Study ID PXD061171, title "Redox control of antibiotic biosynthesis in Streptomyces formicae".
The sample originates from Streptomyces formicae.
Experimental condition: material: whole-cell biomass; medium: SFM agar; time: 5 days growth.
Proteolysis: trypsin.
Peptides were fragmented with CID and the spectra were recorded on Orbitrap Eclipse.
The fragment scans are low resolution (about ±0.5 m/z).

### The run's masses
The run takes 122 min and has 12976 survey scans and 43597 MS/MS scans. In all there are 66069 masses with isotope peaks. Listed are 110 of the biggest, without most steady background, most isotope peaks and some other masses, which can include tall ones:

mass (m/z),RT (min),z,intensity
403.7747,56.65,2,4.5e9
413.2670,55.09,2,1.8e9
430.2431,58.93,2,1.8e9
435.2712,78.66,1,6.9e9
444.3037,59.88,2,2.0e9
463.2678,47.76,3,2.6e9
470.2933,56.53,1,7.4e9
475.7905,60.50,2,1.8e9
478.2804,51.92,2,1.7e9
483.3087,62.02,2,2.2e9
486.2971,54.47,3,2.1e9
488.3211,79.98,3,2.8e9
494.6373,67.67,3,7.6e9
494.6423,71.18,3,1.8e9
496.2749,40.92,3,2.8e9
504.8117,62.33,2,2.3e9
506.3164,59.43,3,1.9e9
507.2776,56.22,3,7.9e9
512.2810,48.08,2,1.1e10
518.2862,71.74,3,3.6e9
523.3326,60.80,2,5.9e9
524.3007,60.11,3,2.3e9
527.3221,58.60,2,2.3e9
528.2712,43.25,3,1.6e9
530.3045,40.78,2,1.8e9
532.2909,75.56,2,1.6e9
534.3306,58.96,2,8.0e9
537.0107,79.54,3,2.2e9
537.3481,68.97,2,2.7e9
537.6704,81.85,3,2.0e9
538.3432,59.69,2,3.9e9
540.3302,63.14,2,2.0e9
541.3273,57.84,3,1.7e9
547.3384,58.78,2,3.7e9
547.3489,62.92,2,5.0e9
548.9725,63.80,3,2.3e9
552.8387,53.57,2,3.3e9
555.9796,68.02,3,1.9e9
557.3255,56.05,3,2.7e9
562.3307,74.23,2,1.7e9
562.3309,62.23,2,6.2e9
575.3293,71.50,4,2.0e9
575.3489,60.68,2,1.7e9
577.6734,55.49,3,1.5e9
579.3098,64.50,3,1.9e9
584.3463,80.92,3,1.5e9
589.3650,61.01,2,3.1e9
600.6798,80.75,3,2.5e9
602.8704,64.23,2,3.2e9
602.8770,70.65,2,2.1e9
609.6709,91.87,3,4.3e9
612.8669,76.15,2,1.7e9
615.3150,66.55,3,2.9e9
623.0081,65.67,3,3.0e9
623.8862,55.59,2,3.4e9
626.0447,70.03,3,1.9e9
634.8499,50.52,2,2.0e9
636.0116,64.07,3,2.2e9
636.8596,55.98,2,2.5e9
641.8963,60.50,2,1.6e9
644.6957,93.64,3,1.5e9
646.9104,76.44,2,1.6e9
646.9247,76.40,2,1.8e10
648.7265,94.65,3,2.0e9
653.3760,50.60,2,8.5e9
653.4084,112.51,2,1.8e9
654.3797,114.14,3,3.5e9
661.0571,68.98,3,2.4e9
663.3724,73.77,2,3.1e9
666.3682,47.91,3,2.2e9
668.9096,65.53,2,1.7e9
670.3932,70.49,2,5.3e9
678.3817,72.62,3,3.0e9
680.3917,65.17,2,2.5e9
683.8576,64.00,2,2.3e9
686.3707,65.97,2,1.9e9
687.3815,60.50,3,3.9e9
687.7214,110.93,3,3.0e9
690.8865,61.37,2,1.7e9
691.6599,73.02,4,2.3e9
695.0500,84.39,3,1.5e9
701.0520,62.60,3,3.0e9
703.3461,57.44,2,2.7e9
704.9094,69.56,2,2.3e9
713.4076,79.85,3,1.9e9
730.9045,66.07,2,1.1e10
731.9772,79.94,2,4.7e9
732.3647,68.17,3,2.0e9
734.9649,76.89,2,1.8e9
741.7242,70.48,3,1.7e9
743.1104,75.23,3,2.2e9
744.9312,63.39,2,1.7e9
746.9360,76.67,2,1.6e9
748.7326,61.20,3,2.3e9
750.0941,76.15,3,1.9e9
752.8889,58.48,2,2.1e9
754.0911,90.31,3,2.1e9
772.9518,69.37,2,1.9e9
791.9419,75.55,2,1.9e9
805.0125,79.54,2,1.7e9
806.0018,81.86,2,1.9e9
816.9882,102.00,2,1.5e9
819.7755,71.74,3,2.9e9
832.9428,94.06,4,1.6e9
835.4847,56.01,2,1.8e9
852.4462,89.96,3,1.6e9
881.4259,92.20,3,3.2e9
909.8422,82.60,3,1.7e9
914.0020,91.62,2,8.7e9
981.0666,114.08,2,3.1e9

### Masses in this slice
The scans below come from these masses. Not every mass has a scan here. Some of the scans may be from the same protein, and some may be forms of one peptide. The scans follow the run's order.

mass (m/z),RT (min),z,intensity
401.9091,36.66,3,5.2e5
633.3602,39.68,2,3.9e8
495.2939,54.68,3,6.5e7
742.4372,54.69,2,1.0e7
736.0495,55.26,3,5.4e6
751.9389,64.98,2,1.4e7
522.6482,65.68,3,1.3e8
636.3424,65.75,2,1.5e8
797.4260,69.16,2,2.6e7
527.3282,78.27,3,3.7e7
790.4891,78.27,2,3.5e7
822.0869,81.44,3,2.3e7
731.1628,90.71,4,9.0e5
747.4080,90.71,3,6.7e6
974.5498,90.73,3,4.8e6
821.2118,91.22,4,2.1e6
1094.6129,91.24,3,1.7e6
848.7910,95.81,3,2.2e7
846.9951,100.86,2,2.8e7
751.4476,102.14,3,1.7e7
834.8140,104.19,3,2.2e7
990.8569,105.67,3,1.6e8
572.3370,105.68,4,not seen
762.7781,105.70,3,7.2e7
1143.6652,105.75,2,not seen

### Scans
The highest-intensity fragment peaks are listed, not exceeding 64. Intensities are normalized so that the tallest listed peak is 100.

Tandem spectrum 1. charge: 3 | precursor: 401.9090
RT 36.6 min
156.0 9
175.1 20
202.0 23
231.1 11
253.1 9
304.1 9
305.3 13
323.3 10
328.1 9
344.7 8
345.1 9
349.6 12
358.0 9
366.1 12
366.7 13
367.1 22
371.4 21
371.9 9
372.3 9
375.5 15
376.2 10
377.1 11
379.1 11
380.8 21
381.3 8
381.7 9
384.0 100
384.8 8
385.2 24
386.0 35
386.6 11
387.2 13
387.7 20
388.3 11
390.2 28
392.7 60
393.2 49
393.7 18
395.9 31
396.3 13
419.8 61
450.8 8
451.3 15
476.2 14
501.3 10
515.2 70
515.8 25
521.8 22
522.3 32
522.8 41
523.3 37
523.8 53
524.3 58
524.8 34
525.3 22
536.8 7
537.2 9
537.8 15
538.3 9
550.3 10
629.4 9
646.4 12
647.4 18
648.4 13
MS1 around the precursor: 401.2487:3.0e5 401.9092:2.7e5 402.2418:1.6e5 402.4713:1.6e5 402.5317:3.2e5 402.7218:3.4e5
Best match: unknown

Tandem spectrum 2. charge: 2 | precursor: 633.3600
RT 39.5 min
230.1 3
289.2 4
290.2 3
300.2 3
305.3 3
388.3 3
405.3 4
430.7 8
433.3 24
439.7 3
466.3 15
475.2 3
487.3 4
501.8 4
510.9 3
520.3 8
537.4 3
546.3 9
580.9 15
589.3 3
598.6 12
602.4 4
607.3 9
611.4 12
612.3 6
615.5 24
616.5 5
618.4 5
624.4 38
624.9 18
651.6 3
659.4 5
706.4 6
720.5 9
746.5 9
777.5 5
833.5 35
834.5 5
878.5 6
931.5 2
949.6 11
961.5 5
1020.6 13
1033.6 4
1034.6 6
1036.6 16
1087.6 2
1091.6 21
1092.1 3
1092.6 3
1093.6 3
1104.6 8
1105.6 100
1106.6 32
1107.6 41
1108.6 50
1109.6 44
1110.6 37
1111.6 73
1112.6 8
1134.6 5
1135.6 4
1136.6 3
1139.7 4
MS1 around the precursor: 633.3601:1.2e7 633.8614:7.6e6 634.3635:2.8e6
Best match: (+304.21)-QSSLGTAAAR (prob. 0.99)
Protein: cAMP-binding proteins-catabolite gene activator and regulatory subunit of cAMP-dependent protein kinase (KY5_0683, A0A291Q1T7)
Identified fragments:
300.2 y3-NH3
388.3 y4
405.3 a1
433.3 b1
520.3 b2
546.3 y6
589.3 b3-H2O
607.3 b3
624.4 p-H2O^2+
659.4 y7
720.5 b4
746.5 y8
777.5 b5
833.5 y9
834.5 y9 iso1
878.5 b6
931.5 b7-H2O
949.6 b7
1020.6 b8
1091.6 b9

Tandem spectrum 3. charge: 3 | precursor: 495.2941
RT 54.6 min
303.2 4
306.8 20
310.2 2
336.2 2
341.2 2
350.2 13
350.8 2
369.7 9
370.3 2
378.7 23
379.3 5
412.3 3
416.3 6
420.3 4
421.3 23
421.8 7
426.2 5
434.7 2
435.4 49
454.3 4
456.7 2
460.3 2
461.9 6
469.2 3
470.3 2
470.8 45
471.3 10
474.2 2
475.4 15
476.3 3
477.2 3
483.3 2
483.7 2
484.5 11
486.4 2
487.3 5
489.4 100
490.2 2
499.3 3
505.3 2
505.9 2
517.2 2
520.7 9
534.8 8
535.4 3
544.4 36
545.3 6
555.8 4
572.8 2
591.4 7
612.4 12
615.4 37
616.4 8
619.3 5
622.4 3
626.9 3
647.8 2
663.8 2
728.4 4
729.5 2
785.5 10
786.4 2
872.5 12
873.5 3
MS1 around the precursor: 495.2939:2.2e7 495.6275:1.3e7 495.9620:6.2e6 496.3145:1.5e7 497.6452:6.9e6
Best match: (+304.21)-AVHSGIAGALAGR (prob. 0.99)
Protein: Cysteine desulfurase (KY5_2142, A0A291Q5T6)
Identified fragments:
303.2 y3
306.8 b3^2+
350.2 b4^2+
378.7 b5^2+
416.3 y4
435.4 b6^2+
470.8 b7^2+
475.4 b2
476.3 b2 iso1
487.3 y5
489.4 p-H2O^3+
499.3 b8^2+
534.8 b9^2+
544.4 y6
545.3 y6 iso1
591.4 b10^2+
612.4 b3
615.4 y7
616.4 y7 iso1
626.9 b11^2+
728.4 y8
729.5 y8 iso1
785.5 y9
786.4 y9 iso1
872.5 y10
873.5 y10 iso1

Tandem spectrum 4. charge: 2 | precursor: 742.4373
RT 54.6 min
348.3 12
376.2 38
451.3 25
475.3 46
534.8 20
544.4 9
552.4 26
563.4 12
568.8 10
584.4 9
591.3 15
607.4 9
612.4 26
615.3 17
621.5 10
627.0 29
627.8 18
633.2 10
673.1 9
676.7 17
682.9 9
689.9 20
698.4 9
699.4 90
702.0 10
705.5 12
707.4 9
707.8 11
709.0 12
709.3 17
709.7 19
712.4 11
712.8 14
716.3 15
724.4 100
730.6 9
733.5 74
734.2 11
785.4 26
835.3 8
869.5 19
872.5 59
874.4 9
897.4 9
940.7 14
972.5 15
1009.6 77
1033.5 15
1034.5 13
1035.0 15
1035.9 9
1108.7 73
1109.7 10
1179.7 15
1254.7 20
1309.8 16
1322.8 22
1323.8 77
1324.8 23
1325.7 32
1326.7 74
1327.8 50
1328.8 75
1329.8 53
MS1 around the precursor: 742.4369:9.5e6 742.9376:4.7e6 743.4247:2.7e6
Same neutral mass as scan 3, in a different charge state and at about the same time. Shared peaks include scan 3's b2, b3, b11^2+, y6, y7, y9 and y10.
Best match: (+304.21)-AVHSGIAGALAGR (prob. 0.99)
Protein: Cysteine desulfurase (KY5_2142, A0A291Q5T6)
Identified fragments:
348.3 a1
376.2 b1
475.3 b2
544.4 y6
584.4 a3
612.4 b3
615.3 y7
627.0 b11^2+
699.4 b4
733.5 p-H2O^2+
785.4 y9
869.5 b6
872.5 y10
940.7 b7
1009.6 y11
1108.7 y12
1109.7 y12 iso1
1309.8 b12

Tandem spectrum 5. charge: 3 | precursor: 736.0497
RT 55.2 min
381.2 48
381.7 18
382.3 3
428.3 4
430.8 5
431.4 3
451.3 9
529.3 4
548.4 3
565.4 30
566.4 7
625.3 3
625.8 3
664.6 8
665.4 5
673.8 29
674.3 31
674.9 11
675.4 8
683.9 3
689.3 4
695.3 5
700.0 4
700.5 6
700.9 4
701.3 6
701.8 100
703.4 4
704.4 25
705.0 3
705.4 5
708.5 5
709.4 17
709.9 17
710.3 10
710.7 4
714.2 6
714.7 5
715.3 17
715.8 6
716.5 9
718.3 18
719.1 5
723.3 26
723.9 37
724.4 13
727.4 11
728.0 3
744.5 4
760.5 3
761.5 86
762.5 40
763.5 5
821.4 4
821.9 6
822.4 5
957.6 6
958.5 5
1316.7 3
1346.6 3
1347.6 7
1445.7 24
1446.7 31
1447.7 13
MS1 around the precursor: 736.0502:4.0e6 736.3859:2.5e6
Best match: GRITTWNQGC(+57.02)GDVPVNK(+304.21) (prob. 0.99)
Protein: phosphoserine phosphatase (KY5_1404c, A0A291Q491)
Identified fragments:
381.2 y4^2+
428.3 b4
430.8 y5^2+
451.3 y1
529.3 b5
548.4 y2-NH3
565.4 y2
566.4 y2 iso1
625.3 y9^2+
674.3 b12^2+
715.3 b6
723.3 b13^2+
744.5 y4-NH3
761.5 y4
762.5 y4 iso1
821.4 b15^2+
1346.6 b12
1445.7 b13

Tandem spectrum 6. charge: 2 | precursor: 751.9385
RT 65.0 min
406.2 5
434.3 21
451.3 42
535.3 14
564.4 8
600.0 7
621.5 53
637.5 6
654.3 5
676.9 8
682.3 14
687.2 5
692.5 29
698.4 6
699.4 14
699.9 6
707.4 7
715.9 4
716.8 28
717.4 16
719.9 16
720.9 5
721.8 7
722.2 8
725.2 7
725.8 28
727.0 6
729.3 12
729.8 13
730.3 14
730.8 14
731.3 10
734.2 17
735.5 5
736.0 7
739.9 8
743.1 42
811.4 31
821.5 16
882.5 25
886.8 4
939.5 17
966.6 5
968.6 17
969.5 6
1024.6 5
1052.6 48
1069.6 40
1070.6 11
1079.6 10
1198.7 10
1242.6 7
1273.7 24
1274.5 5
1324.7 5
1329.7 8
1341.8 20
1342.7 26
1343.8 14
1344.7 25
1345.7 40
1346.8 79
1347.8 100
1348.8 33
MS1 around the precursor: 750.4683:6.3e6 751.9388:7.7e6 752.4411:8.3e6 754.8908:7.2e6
Best match: (+304.21)-EDYVAAVK(+304.21) (prob. 0.30); else anything else (prob. 0.70)
Protein: Acetoin utilization protein AcuC (KY5_4530, A0A291QD88), if the peptide is right
Identified fragments:
406.2 a1
434.3 b1
451.3 y1
535.3 y7^2+
621.5 y3
692.5 y4
743.1 p-H2O^2+
811.4 b4
882.5 b5
1024.6 a7
1052.6 b7
1069.6 y7
1070.6 y7 iso1

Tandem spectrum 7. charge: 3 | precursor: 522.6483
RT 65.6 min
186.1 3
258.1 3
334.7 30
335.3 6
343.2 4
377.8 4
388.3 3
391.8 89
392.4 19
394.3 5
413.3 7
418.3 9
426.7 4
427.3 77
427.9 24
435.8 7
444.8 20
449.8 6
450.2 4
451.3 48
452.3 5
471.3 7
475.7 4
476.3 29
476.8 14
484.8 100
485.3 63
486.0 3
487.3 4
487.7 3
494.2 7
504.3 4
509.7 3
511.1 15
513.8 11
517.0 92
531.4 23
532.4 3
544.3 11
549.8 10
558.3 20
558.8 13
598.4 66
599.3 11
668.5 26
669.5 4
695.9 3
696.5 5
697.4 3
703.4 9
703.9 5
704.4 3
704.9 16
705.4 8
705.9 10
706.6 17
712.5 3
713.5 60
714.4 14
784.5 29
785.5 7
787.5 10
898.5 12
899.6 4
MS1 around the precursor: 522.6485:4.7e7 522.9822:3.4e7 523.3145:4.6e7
Best match: (+304.21)-LLHNADFK(+304.21) (prob. 0.99)
Protein: cAMP-binding proteins-catabolite gene activator and regulatory subunit of cAMP-dependent protein kinase (KY5_0683, A0A291Q1T7)
Identified fragments:
334.7 b3^2+
391.8 b4^2+
418.3 b1
427.3 b5^2+
449.8 y5^2+
451.3 y1
452.3 y1 iso1
484.8 b6^2+
517.0 p-H2O^3+
531.4 b2
532.4 b2 iso1
558.3 b7^2+
598.4 y2
599.3 y2 iso1
668.5 b3
669.5 b3 iso1
713.5 y3
714.4 y3 iso1
784.5 y4
785.5 y4 iso1
898.5 y5
899.6 y5 iso1

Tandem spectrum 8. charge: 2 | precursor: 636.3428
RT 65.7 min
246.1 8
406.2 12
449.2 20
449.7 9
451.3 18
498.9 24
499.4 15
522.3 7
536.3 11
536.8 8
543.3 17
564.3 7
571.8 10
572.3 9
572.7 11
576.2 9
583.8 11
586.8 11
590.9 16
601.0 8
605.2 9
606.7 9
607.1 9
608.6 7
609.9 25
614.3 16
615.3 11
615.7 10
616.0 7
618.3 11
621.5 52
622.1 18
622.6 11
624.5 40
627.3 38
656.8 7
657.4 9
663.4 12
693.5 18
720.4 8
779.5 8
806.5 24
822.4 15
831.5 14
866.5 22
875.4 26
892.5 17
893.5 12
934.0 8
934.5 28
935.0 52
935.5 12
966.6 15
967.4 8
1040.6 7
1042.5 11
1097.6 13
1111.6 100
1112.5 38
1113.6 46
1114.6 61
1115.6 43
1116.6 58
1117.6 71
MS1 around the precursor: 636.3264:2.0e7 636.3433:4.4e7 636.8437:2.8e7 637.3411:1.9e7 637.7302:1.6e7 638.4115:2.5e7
Best match: (+304.21)-TSSILC(+57.02)MR (prob. 0.90)
Protein: cAMP-binding proteins-catabolite gene activator and regulatory subunit of cAMP-dependent protein kinase (KY5_0683, A0A291Q1T7)
Identified fragments:
406.2 b1
449.2 y3-NH3
627.3 p-H2O^2+
693.5 b4
779.5 y6
806.5 b5
866.5 y7
966.6 b6
967.4 b6 iso1
1097.6 b7

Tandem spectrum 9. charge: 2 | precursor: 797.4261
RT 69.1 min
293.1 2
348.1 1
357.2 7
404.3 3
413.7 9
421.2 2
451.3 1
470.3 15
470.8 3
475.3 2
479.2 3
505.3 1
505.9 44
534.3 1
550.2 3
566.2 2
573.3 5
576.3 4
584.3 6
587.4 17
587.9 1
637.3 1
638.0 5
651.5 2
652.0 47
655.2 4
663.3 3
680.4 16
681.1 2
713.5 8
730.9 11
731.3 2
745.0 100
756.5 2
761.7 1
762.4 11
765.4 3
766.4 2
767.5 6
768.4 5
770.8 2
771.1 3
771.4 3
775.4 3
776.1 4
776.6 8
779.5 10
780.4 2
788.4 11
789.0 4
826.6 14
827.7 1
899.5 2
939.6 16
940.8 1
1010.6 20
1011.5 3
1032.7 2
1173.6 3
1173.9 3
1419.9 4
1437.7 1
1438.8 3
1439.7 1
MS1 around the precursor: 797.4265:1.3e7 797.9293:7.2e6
Best match: (+304.21)-VATHILAYEGES (prob. 0.99)
Protein: Energy-dependent translational throttle protein EttA (ettA, A0A291Q8M3)
Identified fragments:
404.3 b1
421.2 y4
470.3 b6^2+
505.9 b7^2+
576.3 b3
584.3 y5
637.3 y6-H2O
652.0 b9^2+
655.2 y6
680.4 b10^2+
713.5 b4
745.0 b11^2+
788.4 p-H2O^2+
826.6 b5
827.7 b5 iso1
939.6 b6
940.8 b6 iso1
1010.6 b7
1011.5 b7 iso1

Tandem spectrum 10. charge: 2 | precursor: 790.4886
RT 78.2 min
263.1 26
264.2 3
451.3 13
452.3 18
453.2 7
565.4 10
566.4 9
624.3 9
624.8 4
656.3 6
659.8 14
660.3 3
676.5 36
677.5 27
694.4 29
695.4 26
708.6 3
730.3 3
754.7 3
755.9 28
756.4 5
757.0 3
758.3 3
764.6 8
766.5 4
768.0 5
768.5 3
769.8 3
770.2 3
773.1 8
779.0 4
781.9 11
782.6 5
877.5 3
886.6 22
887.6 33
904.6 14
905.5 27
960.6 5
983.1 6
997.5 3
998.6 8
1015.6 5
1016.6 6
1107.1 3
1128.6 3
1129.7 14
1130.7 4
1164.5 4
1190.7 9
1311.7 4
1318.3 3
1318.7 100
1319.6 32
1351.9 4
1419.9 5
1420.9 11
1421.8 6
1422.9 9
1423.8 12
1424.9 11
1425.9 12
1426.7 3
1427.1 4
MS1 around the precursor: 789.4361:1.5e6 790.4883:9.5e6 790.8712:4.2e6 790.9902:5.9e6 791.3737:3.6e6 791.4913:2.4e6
Best match: (+304.21)-FIEPLPQK(+304.21) (prob. 0.98)
Protein: phosphoserine phosphatase (KY5_1404c, A0A291Q491)
Identified fragments:
451.3 y1
452.3 b1
453.2 b1 iso1
565.4 b2
676.5 y3
694.4 b3
886.6 y5
887.6 b5-NH3
904.6 b5
998.6 y6-NH3
1015.6 y6
1128.6 y7
1129.7 b7
1130.7 b7 iso1

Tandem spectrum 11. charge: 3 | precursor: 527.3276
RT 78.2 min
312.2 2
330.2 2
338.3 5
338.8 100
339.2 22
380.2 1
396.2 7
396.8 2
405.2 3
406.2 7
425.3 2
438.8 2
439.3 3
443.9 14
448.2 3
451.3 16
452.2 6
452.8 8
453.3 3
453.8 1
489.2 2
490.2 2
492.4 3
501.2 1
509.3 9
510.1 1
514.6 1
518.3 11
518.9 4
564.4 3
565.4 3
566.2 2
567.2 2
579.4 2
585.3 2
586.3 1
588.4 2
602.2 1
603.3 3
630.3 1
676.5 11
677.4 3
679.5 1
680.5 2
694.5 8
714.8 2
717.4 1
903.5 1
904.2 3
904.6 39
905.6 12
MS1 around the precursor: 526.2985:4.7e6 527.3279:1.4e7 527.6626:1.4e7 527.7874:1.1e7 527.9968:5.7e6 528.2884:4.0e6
Same neutral mass as scan 10, in a different charge state and at about the same time. Recurring here: that scan's b3, b5, y1 and y3.
Best match: (+304.21)-FIEPLPQK(+304.21) (prob. 0.99)
Protein: phosphoserine phosphatase (KY5_1404c, A0A291Q491)
Identified fragments:
338.8 y3^2+
443.9 y5^2+ or b5-H2O^2+
451.3 y1
452.8 b5^2+
492.4 b6-H2O^2+
579.4 y2
676.5 y3
677.4 y3 iso1
694.5 b3
904.6 b5
905.6 b5 iso1

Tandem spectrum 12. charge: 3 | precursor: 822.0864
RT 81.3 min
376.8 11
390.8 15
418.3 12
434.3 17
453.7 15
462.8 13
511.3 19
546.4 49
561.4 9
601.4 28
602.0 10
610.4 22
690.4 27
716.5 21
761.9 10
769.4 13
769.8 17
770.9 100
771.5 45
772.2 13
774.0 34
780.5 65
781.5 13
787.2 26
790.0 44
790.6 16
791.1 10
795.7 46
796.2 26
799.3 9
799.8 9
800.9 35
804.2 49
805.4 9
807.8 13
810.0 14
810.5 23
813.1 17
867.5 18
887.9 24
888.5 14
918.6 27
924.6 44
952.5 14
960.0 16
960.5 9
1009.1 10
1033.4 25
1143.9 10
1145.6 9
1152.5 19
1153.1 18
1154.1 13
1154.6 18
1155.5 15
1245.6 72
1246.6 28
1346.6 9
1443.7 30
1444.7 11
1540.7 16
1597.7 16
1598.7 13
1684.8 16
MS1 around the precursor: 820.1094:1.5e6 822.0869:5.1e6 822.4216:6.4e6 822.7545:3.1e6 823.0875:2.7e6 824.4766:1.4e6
Best match: (+304.21)-LQPHSGPPTPDDLDELLC(+57.02)R (prob. 0.99)
Protein: cAMP-binding proteins-catabolite gene activator and regulatory subunit of cAMP-dependent protein kinase (KY5_0683, A0A291Q1T7)
Identified fragments:
390.8 b4^2+
418.3 b1
434.3 b5^2+
462.8 b6^2+
511.3 b7^2+
546.4 b2
561.4 y4
601.4 b9-H2O^2+
610.4 b9^2+
690.4 y5
716.5 b11^2+
761.9 y13-H2O^2+
770.9 y13^2+
774.0 b12^2+
780.5 b4
781.5 b4 iso1
790.6 y14-H2O^2+
799.3 y14^2+
805.4 y6
867.5 b5
887.9 b14^2+
918.6 y7
924.6 b6
952.5 b15^2+
960.0 y17^2+
1009.1 b16^2+
1033.4 y8
1145.6 b18^2+
1245.6 y10
1246.6 y10 iso1
1346.6 y11
1443.7 y12
1444.7 y12 iso1
1540.7 y13
1597.7 y14
1598.7 y14 iso1
1684.8 y15

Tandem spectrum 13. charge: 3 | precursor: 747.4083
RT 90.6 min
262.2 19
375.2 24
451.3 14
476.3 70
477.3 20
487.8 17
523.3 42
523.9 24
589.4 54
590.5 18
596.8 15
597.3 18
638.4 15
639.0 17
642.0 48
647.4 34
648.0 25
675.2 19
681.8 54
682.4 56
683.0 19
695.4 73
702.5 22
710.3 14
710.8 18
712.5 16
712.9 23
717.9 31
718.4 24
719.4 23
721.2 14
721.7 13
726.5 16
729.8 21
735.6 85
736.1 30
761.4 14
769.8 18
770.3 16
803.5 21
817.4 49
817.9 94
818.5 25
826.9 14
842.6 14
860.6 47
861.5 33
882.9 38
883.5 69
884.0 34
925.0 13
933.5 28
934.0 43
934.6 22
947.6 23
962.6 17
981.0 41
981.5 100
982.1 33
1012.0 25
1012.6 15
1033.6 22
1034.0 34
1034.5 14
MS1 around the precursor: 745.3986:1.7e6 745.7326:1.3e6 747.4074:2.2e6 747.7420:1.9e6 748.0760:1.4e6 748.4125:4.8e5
Best match: (+304.21)-WEVTATAETSGTLLTLSR (prob. 0.90)
Protein: cAMP-binding proteins-catabolite gene activator and regulatory subunit of cAMP-dependent protein kinase (KY5_0683, A0A291Q1T7)
Identified fragments:
262.2 y2
375.2 y3
476.3 y4
477.3 y4 iso1
589.4 y5
590.5 y5 iso1
647.4 b9^2+
681.8 b10-H2O^2+
702.5 y6
769.8 b12^2+
803.5 y7
817.4 b13-H2O^2+
842.6 y8-H2O
860.6 y8
861.5 y8 iso1
883.5 b14^2+
933.5 b15^2+
947.6 y9
1034.0 b17^2+

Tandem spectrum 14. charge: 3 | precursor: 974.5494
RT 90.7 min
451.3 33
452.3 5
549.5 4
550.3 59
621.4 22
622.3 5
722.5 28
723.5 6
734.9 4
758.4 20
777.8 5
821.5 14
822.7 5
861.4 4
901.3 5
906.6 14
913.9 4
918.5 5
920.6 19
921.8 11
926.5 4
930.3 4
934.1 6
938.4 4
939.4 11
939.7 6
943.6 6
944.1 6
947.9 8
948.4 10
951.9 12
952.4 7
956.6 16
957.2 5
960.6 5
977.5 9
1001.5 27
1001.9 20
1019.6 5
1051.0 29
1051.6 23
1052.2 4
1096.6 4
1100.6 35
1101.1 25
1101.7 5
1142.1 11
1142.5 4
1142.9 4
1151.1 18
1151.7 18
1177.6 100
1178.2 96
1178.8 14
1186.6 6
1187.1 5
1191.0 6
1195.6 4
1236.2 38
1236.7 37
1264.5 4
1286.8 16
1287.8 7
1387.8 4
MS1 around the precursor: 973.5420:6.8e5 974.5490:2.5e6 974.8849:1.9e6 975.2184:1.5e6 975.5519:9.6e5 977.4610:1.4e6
Best match: (+304.21)-VSGGSDVAPLVTVDDDAVVVTAVK(+304.21) (prob. 0.90)
Protein: Alpha-mannosidase (KY5_7387, A0A291QLT5)
Identified fragments:
451.3 y1
452.3 y1 iso1
550.3 y2
621.4 y3
622.3 y3 iso1
722.5 y4
723.5 y4 iso1
734.9 b13-H2O^2+
821.5 y5
822.7 y5 iso1
906.6 b7
920.6 y6
921.8 y6 iso1
951.9 b17^2+
977.5 b8
1001.5 b18^2+
1019.6 y7
1051.0 b19^2+
1100.6 b20^2+
1142.1 b21-H2O^2+
1151.1 b21^2+
1177.6 b22-H2O^2+
1186.6 b22^2+
1236.2 b23^2+
1286.8 b11
1287.8 b11 iso1
1387.8 b12

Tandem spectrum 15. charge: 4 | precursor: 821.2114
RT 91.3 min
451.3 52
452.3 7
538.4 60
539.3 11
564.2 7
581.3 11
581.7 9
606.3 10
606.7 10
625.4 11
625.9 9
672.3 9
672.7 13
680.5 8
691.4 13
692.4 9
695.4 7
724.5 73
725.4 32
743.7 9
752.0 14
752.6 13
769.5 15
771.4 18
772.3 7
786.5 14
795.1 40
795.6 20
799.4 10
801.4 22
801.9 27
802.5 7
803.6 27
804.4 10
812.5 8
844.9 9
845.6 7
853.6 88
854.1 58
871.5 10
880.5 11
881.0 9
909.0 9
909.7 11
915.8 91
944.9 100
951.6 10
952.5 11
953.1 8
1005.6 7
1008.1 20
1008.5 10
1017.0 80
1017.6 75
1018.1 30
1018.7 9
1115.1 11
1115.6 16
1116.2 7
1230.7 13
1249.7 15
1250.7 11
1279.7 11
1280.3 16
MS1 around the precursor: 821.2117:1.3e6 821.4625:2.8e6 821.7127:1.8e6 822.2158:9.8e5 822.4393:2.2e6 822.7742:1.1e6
Best match: (+304.21)-K(+304.21)AGFDVYIVSAGSEPVTEVWSK(+304.21) (prob. 0.99)
Protein: phosphoserine phosphatase (KY5_1404c, A0A291Q491)
Identified fragments:
451.3 y1
452.3 y1 iso1
538.4 y2
539.3 y2 iso1
564.2 b5^2+
625.4 y8^2+
695.4 b7^2+
724.5 y3
725.4 y3 iso1
752.0 b8^2+
801.4 b9^2+
880.5 b11^2+
909.0 b12^2+
952.5 y5
1008.1 b14-H2O^2+
1017.0 b14^2+
1115.6 b16^2+
1249.7 y8
1250.7 y8 iso1
1279.7 b19^2+

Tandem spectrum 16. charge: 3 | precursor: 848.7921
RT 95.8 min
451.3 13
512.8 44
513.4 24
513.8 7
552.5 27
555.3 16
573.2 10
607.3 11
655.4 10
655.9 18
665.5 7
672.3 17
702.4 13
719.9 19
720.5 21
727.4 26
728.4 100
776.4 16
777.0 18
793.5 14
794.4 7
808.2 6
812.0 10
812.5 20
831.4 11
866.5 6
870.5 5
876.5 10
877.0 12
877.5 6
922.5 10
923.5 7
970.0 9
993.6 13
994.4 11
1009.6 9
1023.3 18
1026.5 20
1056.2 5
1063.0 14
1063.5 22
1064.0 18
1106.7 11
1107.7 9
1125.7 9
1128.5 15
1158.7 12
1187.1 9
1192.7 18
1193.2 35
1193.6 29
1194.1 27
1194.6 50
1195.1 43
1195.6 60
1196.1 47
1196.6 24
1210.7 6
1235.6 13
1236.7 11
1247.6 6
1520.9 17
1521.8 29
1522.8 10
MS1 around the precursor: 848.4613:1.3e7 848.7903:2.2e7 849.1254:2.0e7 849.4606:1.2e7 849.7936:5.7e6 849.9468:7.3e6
Best match: (+304.21)-DGK(+304.21)DWVELAEGETALFR (prob. 0.99)
Protein: L-cysteine:1D-myo-inositol 2-amino-2-deoxy-alpha-D-glucopyranoside ligase (mshC, A0A291Q4Y0)
Identified fragments:
512.8 b4^2+
607.3 y5
655.4 b6^2+
719.9 b7^2+
776.4 b8^2+ or y7-NH3
793.5 y7
794.4 y7 iso1
812.5 b9^2+
876.5 b10^2+
922.5 y8
923.5 y8 iso1
970.0 b12^2+
993.6 y9
1063.5 y16^2+
1106.7 y10
1107.7 y10 iso1
1192.7 b5-H2O
1193.6 b5-NH3
1210.7 b5
1235.6 y11
1236.7 y11 iso1
1520.9 y13

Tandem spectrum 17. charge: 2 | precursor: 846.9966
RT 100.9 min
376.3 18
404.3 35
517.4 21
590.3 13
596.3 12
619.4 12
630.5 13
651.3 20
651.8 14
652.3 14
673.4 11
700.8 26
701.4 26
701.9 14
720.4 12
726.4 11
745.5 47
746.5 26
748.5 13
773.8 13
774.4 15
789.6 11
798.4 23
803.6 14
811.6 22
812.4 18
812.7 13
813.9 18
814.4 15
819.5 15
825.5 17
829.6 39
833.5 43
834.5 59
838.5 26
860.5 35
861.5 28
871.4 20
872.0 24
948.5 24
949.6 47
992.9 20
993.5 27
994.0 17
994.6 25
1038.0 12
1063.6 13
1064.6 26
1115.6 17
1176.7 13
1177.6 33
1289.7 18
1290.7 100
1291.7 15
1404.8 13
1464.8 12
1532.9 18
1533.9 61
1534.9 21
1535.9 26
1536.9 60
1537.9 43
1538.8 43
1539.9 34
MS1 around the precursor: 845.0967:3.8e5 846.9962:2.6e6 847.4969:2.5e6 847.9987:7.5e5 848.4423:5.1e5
Best match: (+304.21)-VLIDDLSFTLPR (prob. 0.99)
Protein: Energy-dependent translational throttle protein EttA (ettA, A0A291Q8M3)
Identified fragments:
376.3 a1
404.3 b1
517.4 b2
630.5 b3
720.4 y6
745.5 b4
746.5 b4 iso1
833.5 y7
860.5 b5
948.5 y8
1063.6 y9
1176.7 y10
1289.7 y11
1290.7 b9-H2O
1291.7 b9-H2O iso1

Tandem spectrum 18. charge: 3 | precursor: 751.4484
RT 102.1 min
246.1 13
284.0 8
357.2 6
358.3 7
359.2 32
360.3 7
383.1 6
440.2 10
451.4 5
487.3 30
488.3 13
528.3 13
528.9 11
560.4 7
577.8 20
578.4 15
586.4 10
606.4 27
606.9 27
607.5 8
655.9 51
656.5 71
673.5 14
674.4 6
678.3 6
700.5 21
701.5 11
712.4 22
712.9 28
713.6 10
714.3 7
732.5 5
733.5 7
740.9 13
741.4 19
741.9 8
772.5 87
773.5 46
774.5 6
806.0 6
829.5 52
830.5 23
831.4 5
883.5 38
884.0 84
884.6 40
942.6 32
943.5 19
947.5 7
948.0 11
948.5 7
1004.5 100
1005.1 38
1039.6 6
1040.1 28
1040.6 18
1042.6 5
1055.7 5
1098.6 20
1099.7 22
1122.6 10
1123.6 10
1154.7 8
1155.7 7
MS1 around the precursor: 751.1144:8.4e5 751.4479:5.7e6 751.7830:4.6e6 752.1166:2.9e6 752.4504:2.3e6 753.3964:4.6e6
Best match: (+304.21)-AAILVPDAVGVLENVQIAR (prob. 0.99)
Protein: cAMP-binding proteins-catabolite gene activator and regulatory subunit of cAMP-dependent protein kinase (KY5_0683, A0A291Q1T7)
Identified fragments:
246.1 y2
359.2 y3
360.3 y3 iso1
487.3 y4
488.3 y4 iso1
528.3 b8^2+
560.4 b3
577.8 b9^2+
586.4 y5
606.4 b10^2+
655.9 b11^2+
673.5 b4
674.4 b4 iso1
700.5 y6
701.5 y6 iso1
712.9 b12^2+
741.4 y14^2+
772.5 b5
773.5 b5 iso1
829.5 y7
830.5 y7 iso1
884.0 b15^2+
942.6 y8
943.5 y8 iso1
948.0 b16^2+
1004.5 b17^2+
1040.1 b18^2+
1055.7 b8
1098.6 y10
1154.7 b9
1155.7 b9 iso1

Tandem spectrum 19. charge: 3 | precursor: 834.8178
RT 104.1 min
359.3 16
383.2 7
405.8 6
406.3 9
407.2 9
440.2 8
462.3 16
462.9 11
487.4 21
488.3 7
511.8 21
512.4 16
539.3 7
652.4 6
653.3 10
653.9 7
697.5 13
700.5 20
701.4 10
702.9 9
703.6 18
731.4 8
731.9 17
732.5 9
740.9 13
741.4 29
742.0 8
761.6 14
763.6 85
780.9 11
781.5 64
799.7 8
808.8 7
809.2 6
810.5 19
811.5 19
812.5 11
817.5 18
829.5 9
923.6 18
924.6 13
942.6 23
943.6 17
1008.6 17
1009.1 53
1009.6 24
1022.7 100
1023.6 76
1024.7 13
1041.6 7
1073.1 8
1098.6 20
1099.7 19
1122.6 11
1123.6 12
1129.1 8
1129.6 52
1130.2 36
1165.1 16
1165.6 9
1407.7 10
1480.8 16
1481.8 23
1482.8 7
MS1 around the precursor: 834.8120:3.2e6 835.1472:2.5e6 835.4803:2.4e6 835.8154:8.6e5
Against scan 18, this peptide measures about 250.11 Da heavier. The peaks in common include that scan's y3, y4, y6, y7, y8 and y10. Moved by the same mass, divided by the ion's charge: that scan's b3 to 810.5 (b5 here), b4 to 923.6 (b6 here), b5 to 1022.7 (b7 here), b8^2+ to 653.3 (b10^2+ here), b9^2+ to 702.9 (b11^2+ here).
Best match: (+304.21)-YSAAILVPDAVGVLENVQIAR (prob. 0.90)
Protein: cAMP-binding proteins-catabolite gene activator and regulatory subunit of cAMP-dependent protein kinase (KY5_0683, A0A291Q1T7)
Identified fragments:
359.3 y3
405.8 b5^2+
440.2 a1
487.4 y4
488.3 y4 iso1
653.3 b10^2+
697.5 b4
700.5 y6
701.4 y6 iso1
702.9 b11^2+
731.4 b12^2+
740.9 y14^2+
780.9 b13^2+
810.5 b5
829.5 y7
923.6 b6
942.6 y8
943.6 y8 iso1
1009.1 b17^2+
1022.7 b7
1023.6 b7 iso1
1041.6 y9
1098.6 y10
1129.6 b19^2+
1480.8 y14

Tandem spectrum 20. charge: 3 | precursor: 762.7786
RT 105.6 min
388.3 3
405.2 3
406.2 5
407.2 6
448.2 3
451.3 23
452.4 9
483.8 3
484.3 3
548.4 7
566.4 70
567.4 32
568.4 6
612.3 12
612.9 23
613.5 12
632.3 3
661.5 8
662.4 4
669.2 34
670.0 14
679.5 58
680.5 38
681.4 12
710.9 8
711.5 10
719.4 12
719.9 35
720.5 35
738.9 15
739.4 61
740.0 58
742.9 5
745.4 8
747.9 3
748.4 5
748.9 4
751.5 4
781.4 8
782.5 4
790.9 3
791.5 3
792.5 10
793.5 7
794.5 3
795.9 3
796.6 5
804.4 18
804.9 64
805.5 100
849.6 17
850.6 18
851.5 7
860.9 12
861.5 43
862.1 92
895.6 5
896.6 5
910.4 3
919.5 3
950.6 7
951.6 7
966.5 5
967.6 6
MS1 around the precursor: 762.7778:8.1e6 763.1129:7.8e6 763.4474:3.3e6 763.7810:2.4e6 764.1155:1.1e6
Best match: (+304.21)-ATYAALAQELTGIIDK(+304.21) (prob. 0.99)
Protein: Alpha-mannosidase (KY5_7387, A0A291QLT5)
Identified fragments:
451.3 y1
452.4 y1 iso1
566.4 y2
567.4 y2 iso1
612.3 b9^2+ or a3
669.2 b10^2+
679.5 y3
711.5 b4
719.9 b11^2+
738.9 b12-H2O^2+
792.5 y4
804.9 b13^2+
849.6 y5
861.5 b14^2+
895.6 b6
950.6 y6
966.5 b7

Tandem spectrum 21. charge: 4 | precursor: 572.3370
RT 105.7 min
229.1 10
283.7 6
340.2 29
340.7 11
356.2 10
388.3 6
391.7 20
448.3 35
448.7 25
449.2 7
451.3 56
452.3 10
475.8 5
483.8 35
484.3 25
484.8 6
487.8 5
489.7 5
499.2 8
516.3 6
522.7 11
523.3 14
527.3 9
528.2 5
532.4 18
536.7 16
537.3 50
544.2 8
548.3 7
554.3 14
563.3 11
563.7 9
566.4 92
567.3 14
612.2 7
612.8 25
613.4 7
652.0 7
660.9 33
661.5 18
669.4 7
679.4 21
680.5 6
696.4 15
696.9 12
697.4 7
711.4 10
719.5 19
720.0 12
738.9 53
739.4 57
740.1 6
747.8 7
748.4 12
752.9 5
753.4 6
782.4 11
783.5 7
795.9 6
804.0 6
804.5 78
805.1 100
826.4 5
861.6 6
The same neutral mass as scan 20, in a different charge state and at about the same time. The peaks in common include scan 20's b4, b11^2+, b13^2+, y1, y2 and y3.
Best match: (+304.21)-ATYAALAQELTGIIDK(+304.21) (prob. 0.99)
Protein: Alpha-mannosidase (KY5_7387, A0A291QLT5)
Identified fragments:
283.7 y2^2+
340.2 y3^2+
451.3 y1
452.3 y1 iso1
532.4 y7^2+
566.4 y2
567.3 y2 iso1
660.9 y9^2+
679.4 y3
680.5 y3 iso1
696.4 y10^2+
711.4 b4
719.5 b11^2+
738.9 b12-H2O^2+
752.9 y11^2+
782.4 b5
783.5 b5 iso1
804.5 b13^2+

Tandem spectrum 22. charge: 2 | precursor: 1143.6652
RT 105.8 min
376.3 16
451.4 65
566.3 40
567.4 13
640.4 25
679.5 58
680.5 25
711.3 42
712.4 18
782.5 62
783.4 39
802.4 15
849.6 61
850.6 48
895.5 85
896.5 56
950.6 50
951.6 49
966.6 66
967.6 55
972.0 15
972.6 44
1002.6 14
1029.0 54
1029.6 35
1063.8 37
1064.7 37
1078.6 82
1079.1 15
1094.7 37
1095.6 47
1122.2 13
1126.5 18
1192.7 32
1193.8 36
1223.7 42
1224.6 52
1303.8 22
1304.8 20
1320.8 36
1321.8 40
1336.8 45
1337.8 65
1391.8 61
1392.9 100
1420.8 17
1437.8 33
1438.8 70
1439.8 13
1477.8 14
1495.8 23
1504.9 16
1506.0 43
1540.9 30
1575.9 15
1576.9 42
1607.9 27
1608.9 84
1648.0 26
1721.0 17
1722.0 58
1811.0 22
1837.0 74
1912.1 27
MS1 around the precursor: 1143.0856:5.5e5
Same neutral mass as scan 20, in a different charge state and at about the same time. The peaks in common include scan 20's b4, b6, b7, y1, y2, y3, y5 and y6.
Best match: (+304.21)-ATYAALAQELTGIIDK(+304.21) (prob. 0.99)
Protein: Alpha-mannosidase (KY5_7387, A0A291QLT5)
Identified fragments:
376.3 b1
451.4 y1
566.3 y2
567.4 y2 iso1
640.4 b3
679.5 y3
680.5 y3 iso1
711.3 b4
712.4 b4 iso1
782.5 b5
783.4 b5 iso1
849.6 y5
895.5 b6
896.5 b6 iso1
950.6 y6
966.6 b7
1063.8 y7
1094.7 b8
1192.7 y8
1223.7 b9
1303.8 y9-NH3
1304.8 y9-NH3 iso1
1320.8 y9
1336.8 b10
1391.8 y10
1420.8 b11-NH3
1437.8 b11
1477.8 b12-NH3
1504.9 y11
1575.9 y12
1607.9 b13
1721.0 b14

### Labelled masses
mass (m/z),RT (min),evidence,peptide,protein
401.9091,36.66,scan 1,unassigned,-
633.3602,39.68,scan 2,(+304.21)-QSSLGTAAAR,cAMP-binding proteins-catabolite gene activator and regulatory subunit of cAMP-dependent protein kinase (A0A291Q1T7)
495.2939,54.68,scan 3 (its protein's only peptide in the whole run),(+304.21)-AVHSGIAGALAGR,Cysteine desulfurase (A0A291Q5T6) (rests on one peptide)
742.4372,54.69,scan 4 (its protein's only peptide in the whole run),(+304.21)-AVHSGIAGALAGR,Cysteine desulfurase (A0A291Q5T6) (rests on one peptide)
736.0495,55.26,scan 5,GRITTWNQGC(+57.02)GDVPVNK(+304.21),phosphoserine phosphatase (A0A291Q491)
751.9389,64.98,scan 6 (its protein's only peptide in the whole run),(+304.21)-EDYVAAVK(+304.21) (only a guess),"Acetoin utilization protein AcuC (A0A291QD88), if the peptide is right (rests on one peptide)"
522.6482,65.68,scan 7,(+304.21)-LLHNADFK(+304.21),cAMP-binding proteins-catabolite gene activator and regulatory subunit of cAMP-dependent protein kinase (A0A291Q1T7)
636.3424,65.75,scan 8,(+304.21)-TSSILC(+57.02)MR,cAMP-binding proteins-catabolite gene activator and regulatory subunit of cAMP-dependent protein kinase (A0A291Q1T7)
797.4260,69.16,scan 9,(+304.21)-VATHILAYEGES,ettA
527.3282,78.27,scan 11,(+304.21)-FIEPLPQK(+304.21),phosphoserine phosphatase (A0A291Q491)
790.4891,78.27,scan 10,(+304.21)-FIEPLPQK(+304.21),phosphoserine phosphatase (A0A291Q491)
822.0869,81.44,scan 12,(+304.21)-LQPHSGPPTPDDLDELLC(+57.02)R,cAMP-binding proteins-catabolite gene activator and regulatory subunit of cAMP-dependent protein kinase (A0A291Q1T7)
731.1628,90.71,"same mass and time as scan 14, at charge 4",(+304.21)-VSGGSDVAPLVTVDDDAVVVTAVK(+304.21),Alpha-mannosidase (A0A291QLT5)
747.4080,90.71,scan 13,(+304.21)-WEVTATAETSGTLLTLSR,cAMP-binding proteins-catabolite gene activator and regulatory subunit of cAMP-dependent protein kinase (A0A291Q1T7)
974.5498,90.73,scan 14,(+304.21)-VSGGSDVAPLVTVDDDAVVVTAVK(+304.21),Alpha-mannosidase (A0A291QLT5)
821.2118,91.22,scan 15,(+304.21)-K(+304.21)AGFDVYIVSAGSEPVTEVWSK(+304.21),phosphoserine phosphatase (A0A291Q491)
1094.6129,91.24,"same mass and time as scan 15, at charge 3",(+304.21)-K(+304.21)AGFDVYIVSAGSEPVTEVWSK(+304.21),phosphoserine phosphatase (A0A291Q491)
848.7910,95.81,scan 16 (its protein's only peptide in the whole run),(+304.21)-DGK(+304.21)DWVELAEGETALFR,mshC (rests on one peptide)
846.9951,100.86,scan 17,(+304.21)-VLIDDLSFTLPR,ettA
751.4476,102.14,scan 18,(+304.21)-AAILVPDAVGVLENVQIAR,cAMP-binding proteins-catabolite gene activator and regulatory subunit of cAMP-dependent protein kinase (A0A291Q1T7)
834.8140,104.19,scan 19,(+304.21)-YSAAILVPDAVGVLENVQIAR,cAMP-binding proteins-catabolite gene activator and regulatory subunit of cAMP-dependent protein kinase (A0A291Q1T7)
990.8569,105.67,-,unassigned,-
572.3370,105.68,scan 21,(+304.21)-ATYAALAQELTGIIDK(+304.21),Alpha-mannosidase (A0A291QLT5)
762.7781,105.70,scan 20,(+304.21)-ATYAALAQELTGIIDK(+304.21),Alpha-mannosidase (A0A291QLT5)
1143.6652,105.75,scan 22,(+304.21)-ATYAALAQELTGIIDK(+304.21),Alpha-mannosidase (A0A291QLT5)

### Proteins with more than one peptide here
- Scans 2, 7, 8, 12, 13, 18 and 19: 7 peptides of cAMP-binding proteins-catabolite gene activator and regulatory subunit of cAMP-dependent protein kinase (KY5_0683, A0A291Q1T7). These scans cover residues 16-25, 176-193, 308-315, 318-336, 395-402 and 447-467 of its 470 residues.
- Scans 5, 10, 11 and 15: 3 peptides of phosphoserine phosphatase (KY5_1404c, A0A291Q491). These scans cover residues 251-272, 292-308 and 393-400 of its 437 residues.
- Scans 9 and 17: 2 peptides of Energy-dependent translational throttle protein EttA (ettA, A0A291Q8M3). These scans cover residues 335-346 and 505-516 of its 554 residues.
- Scans 14, 20, 21 and 22: 2 peptides of Alpha-mannosidase (KY5_7387, A0A291QLT5). These scans cover residues 596-611 and 908-931 of its 1005 residues.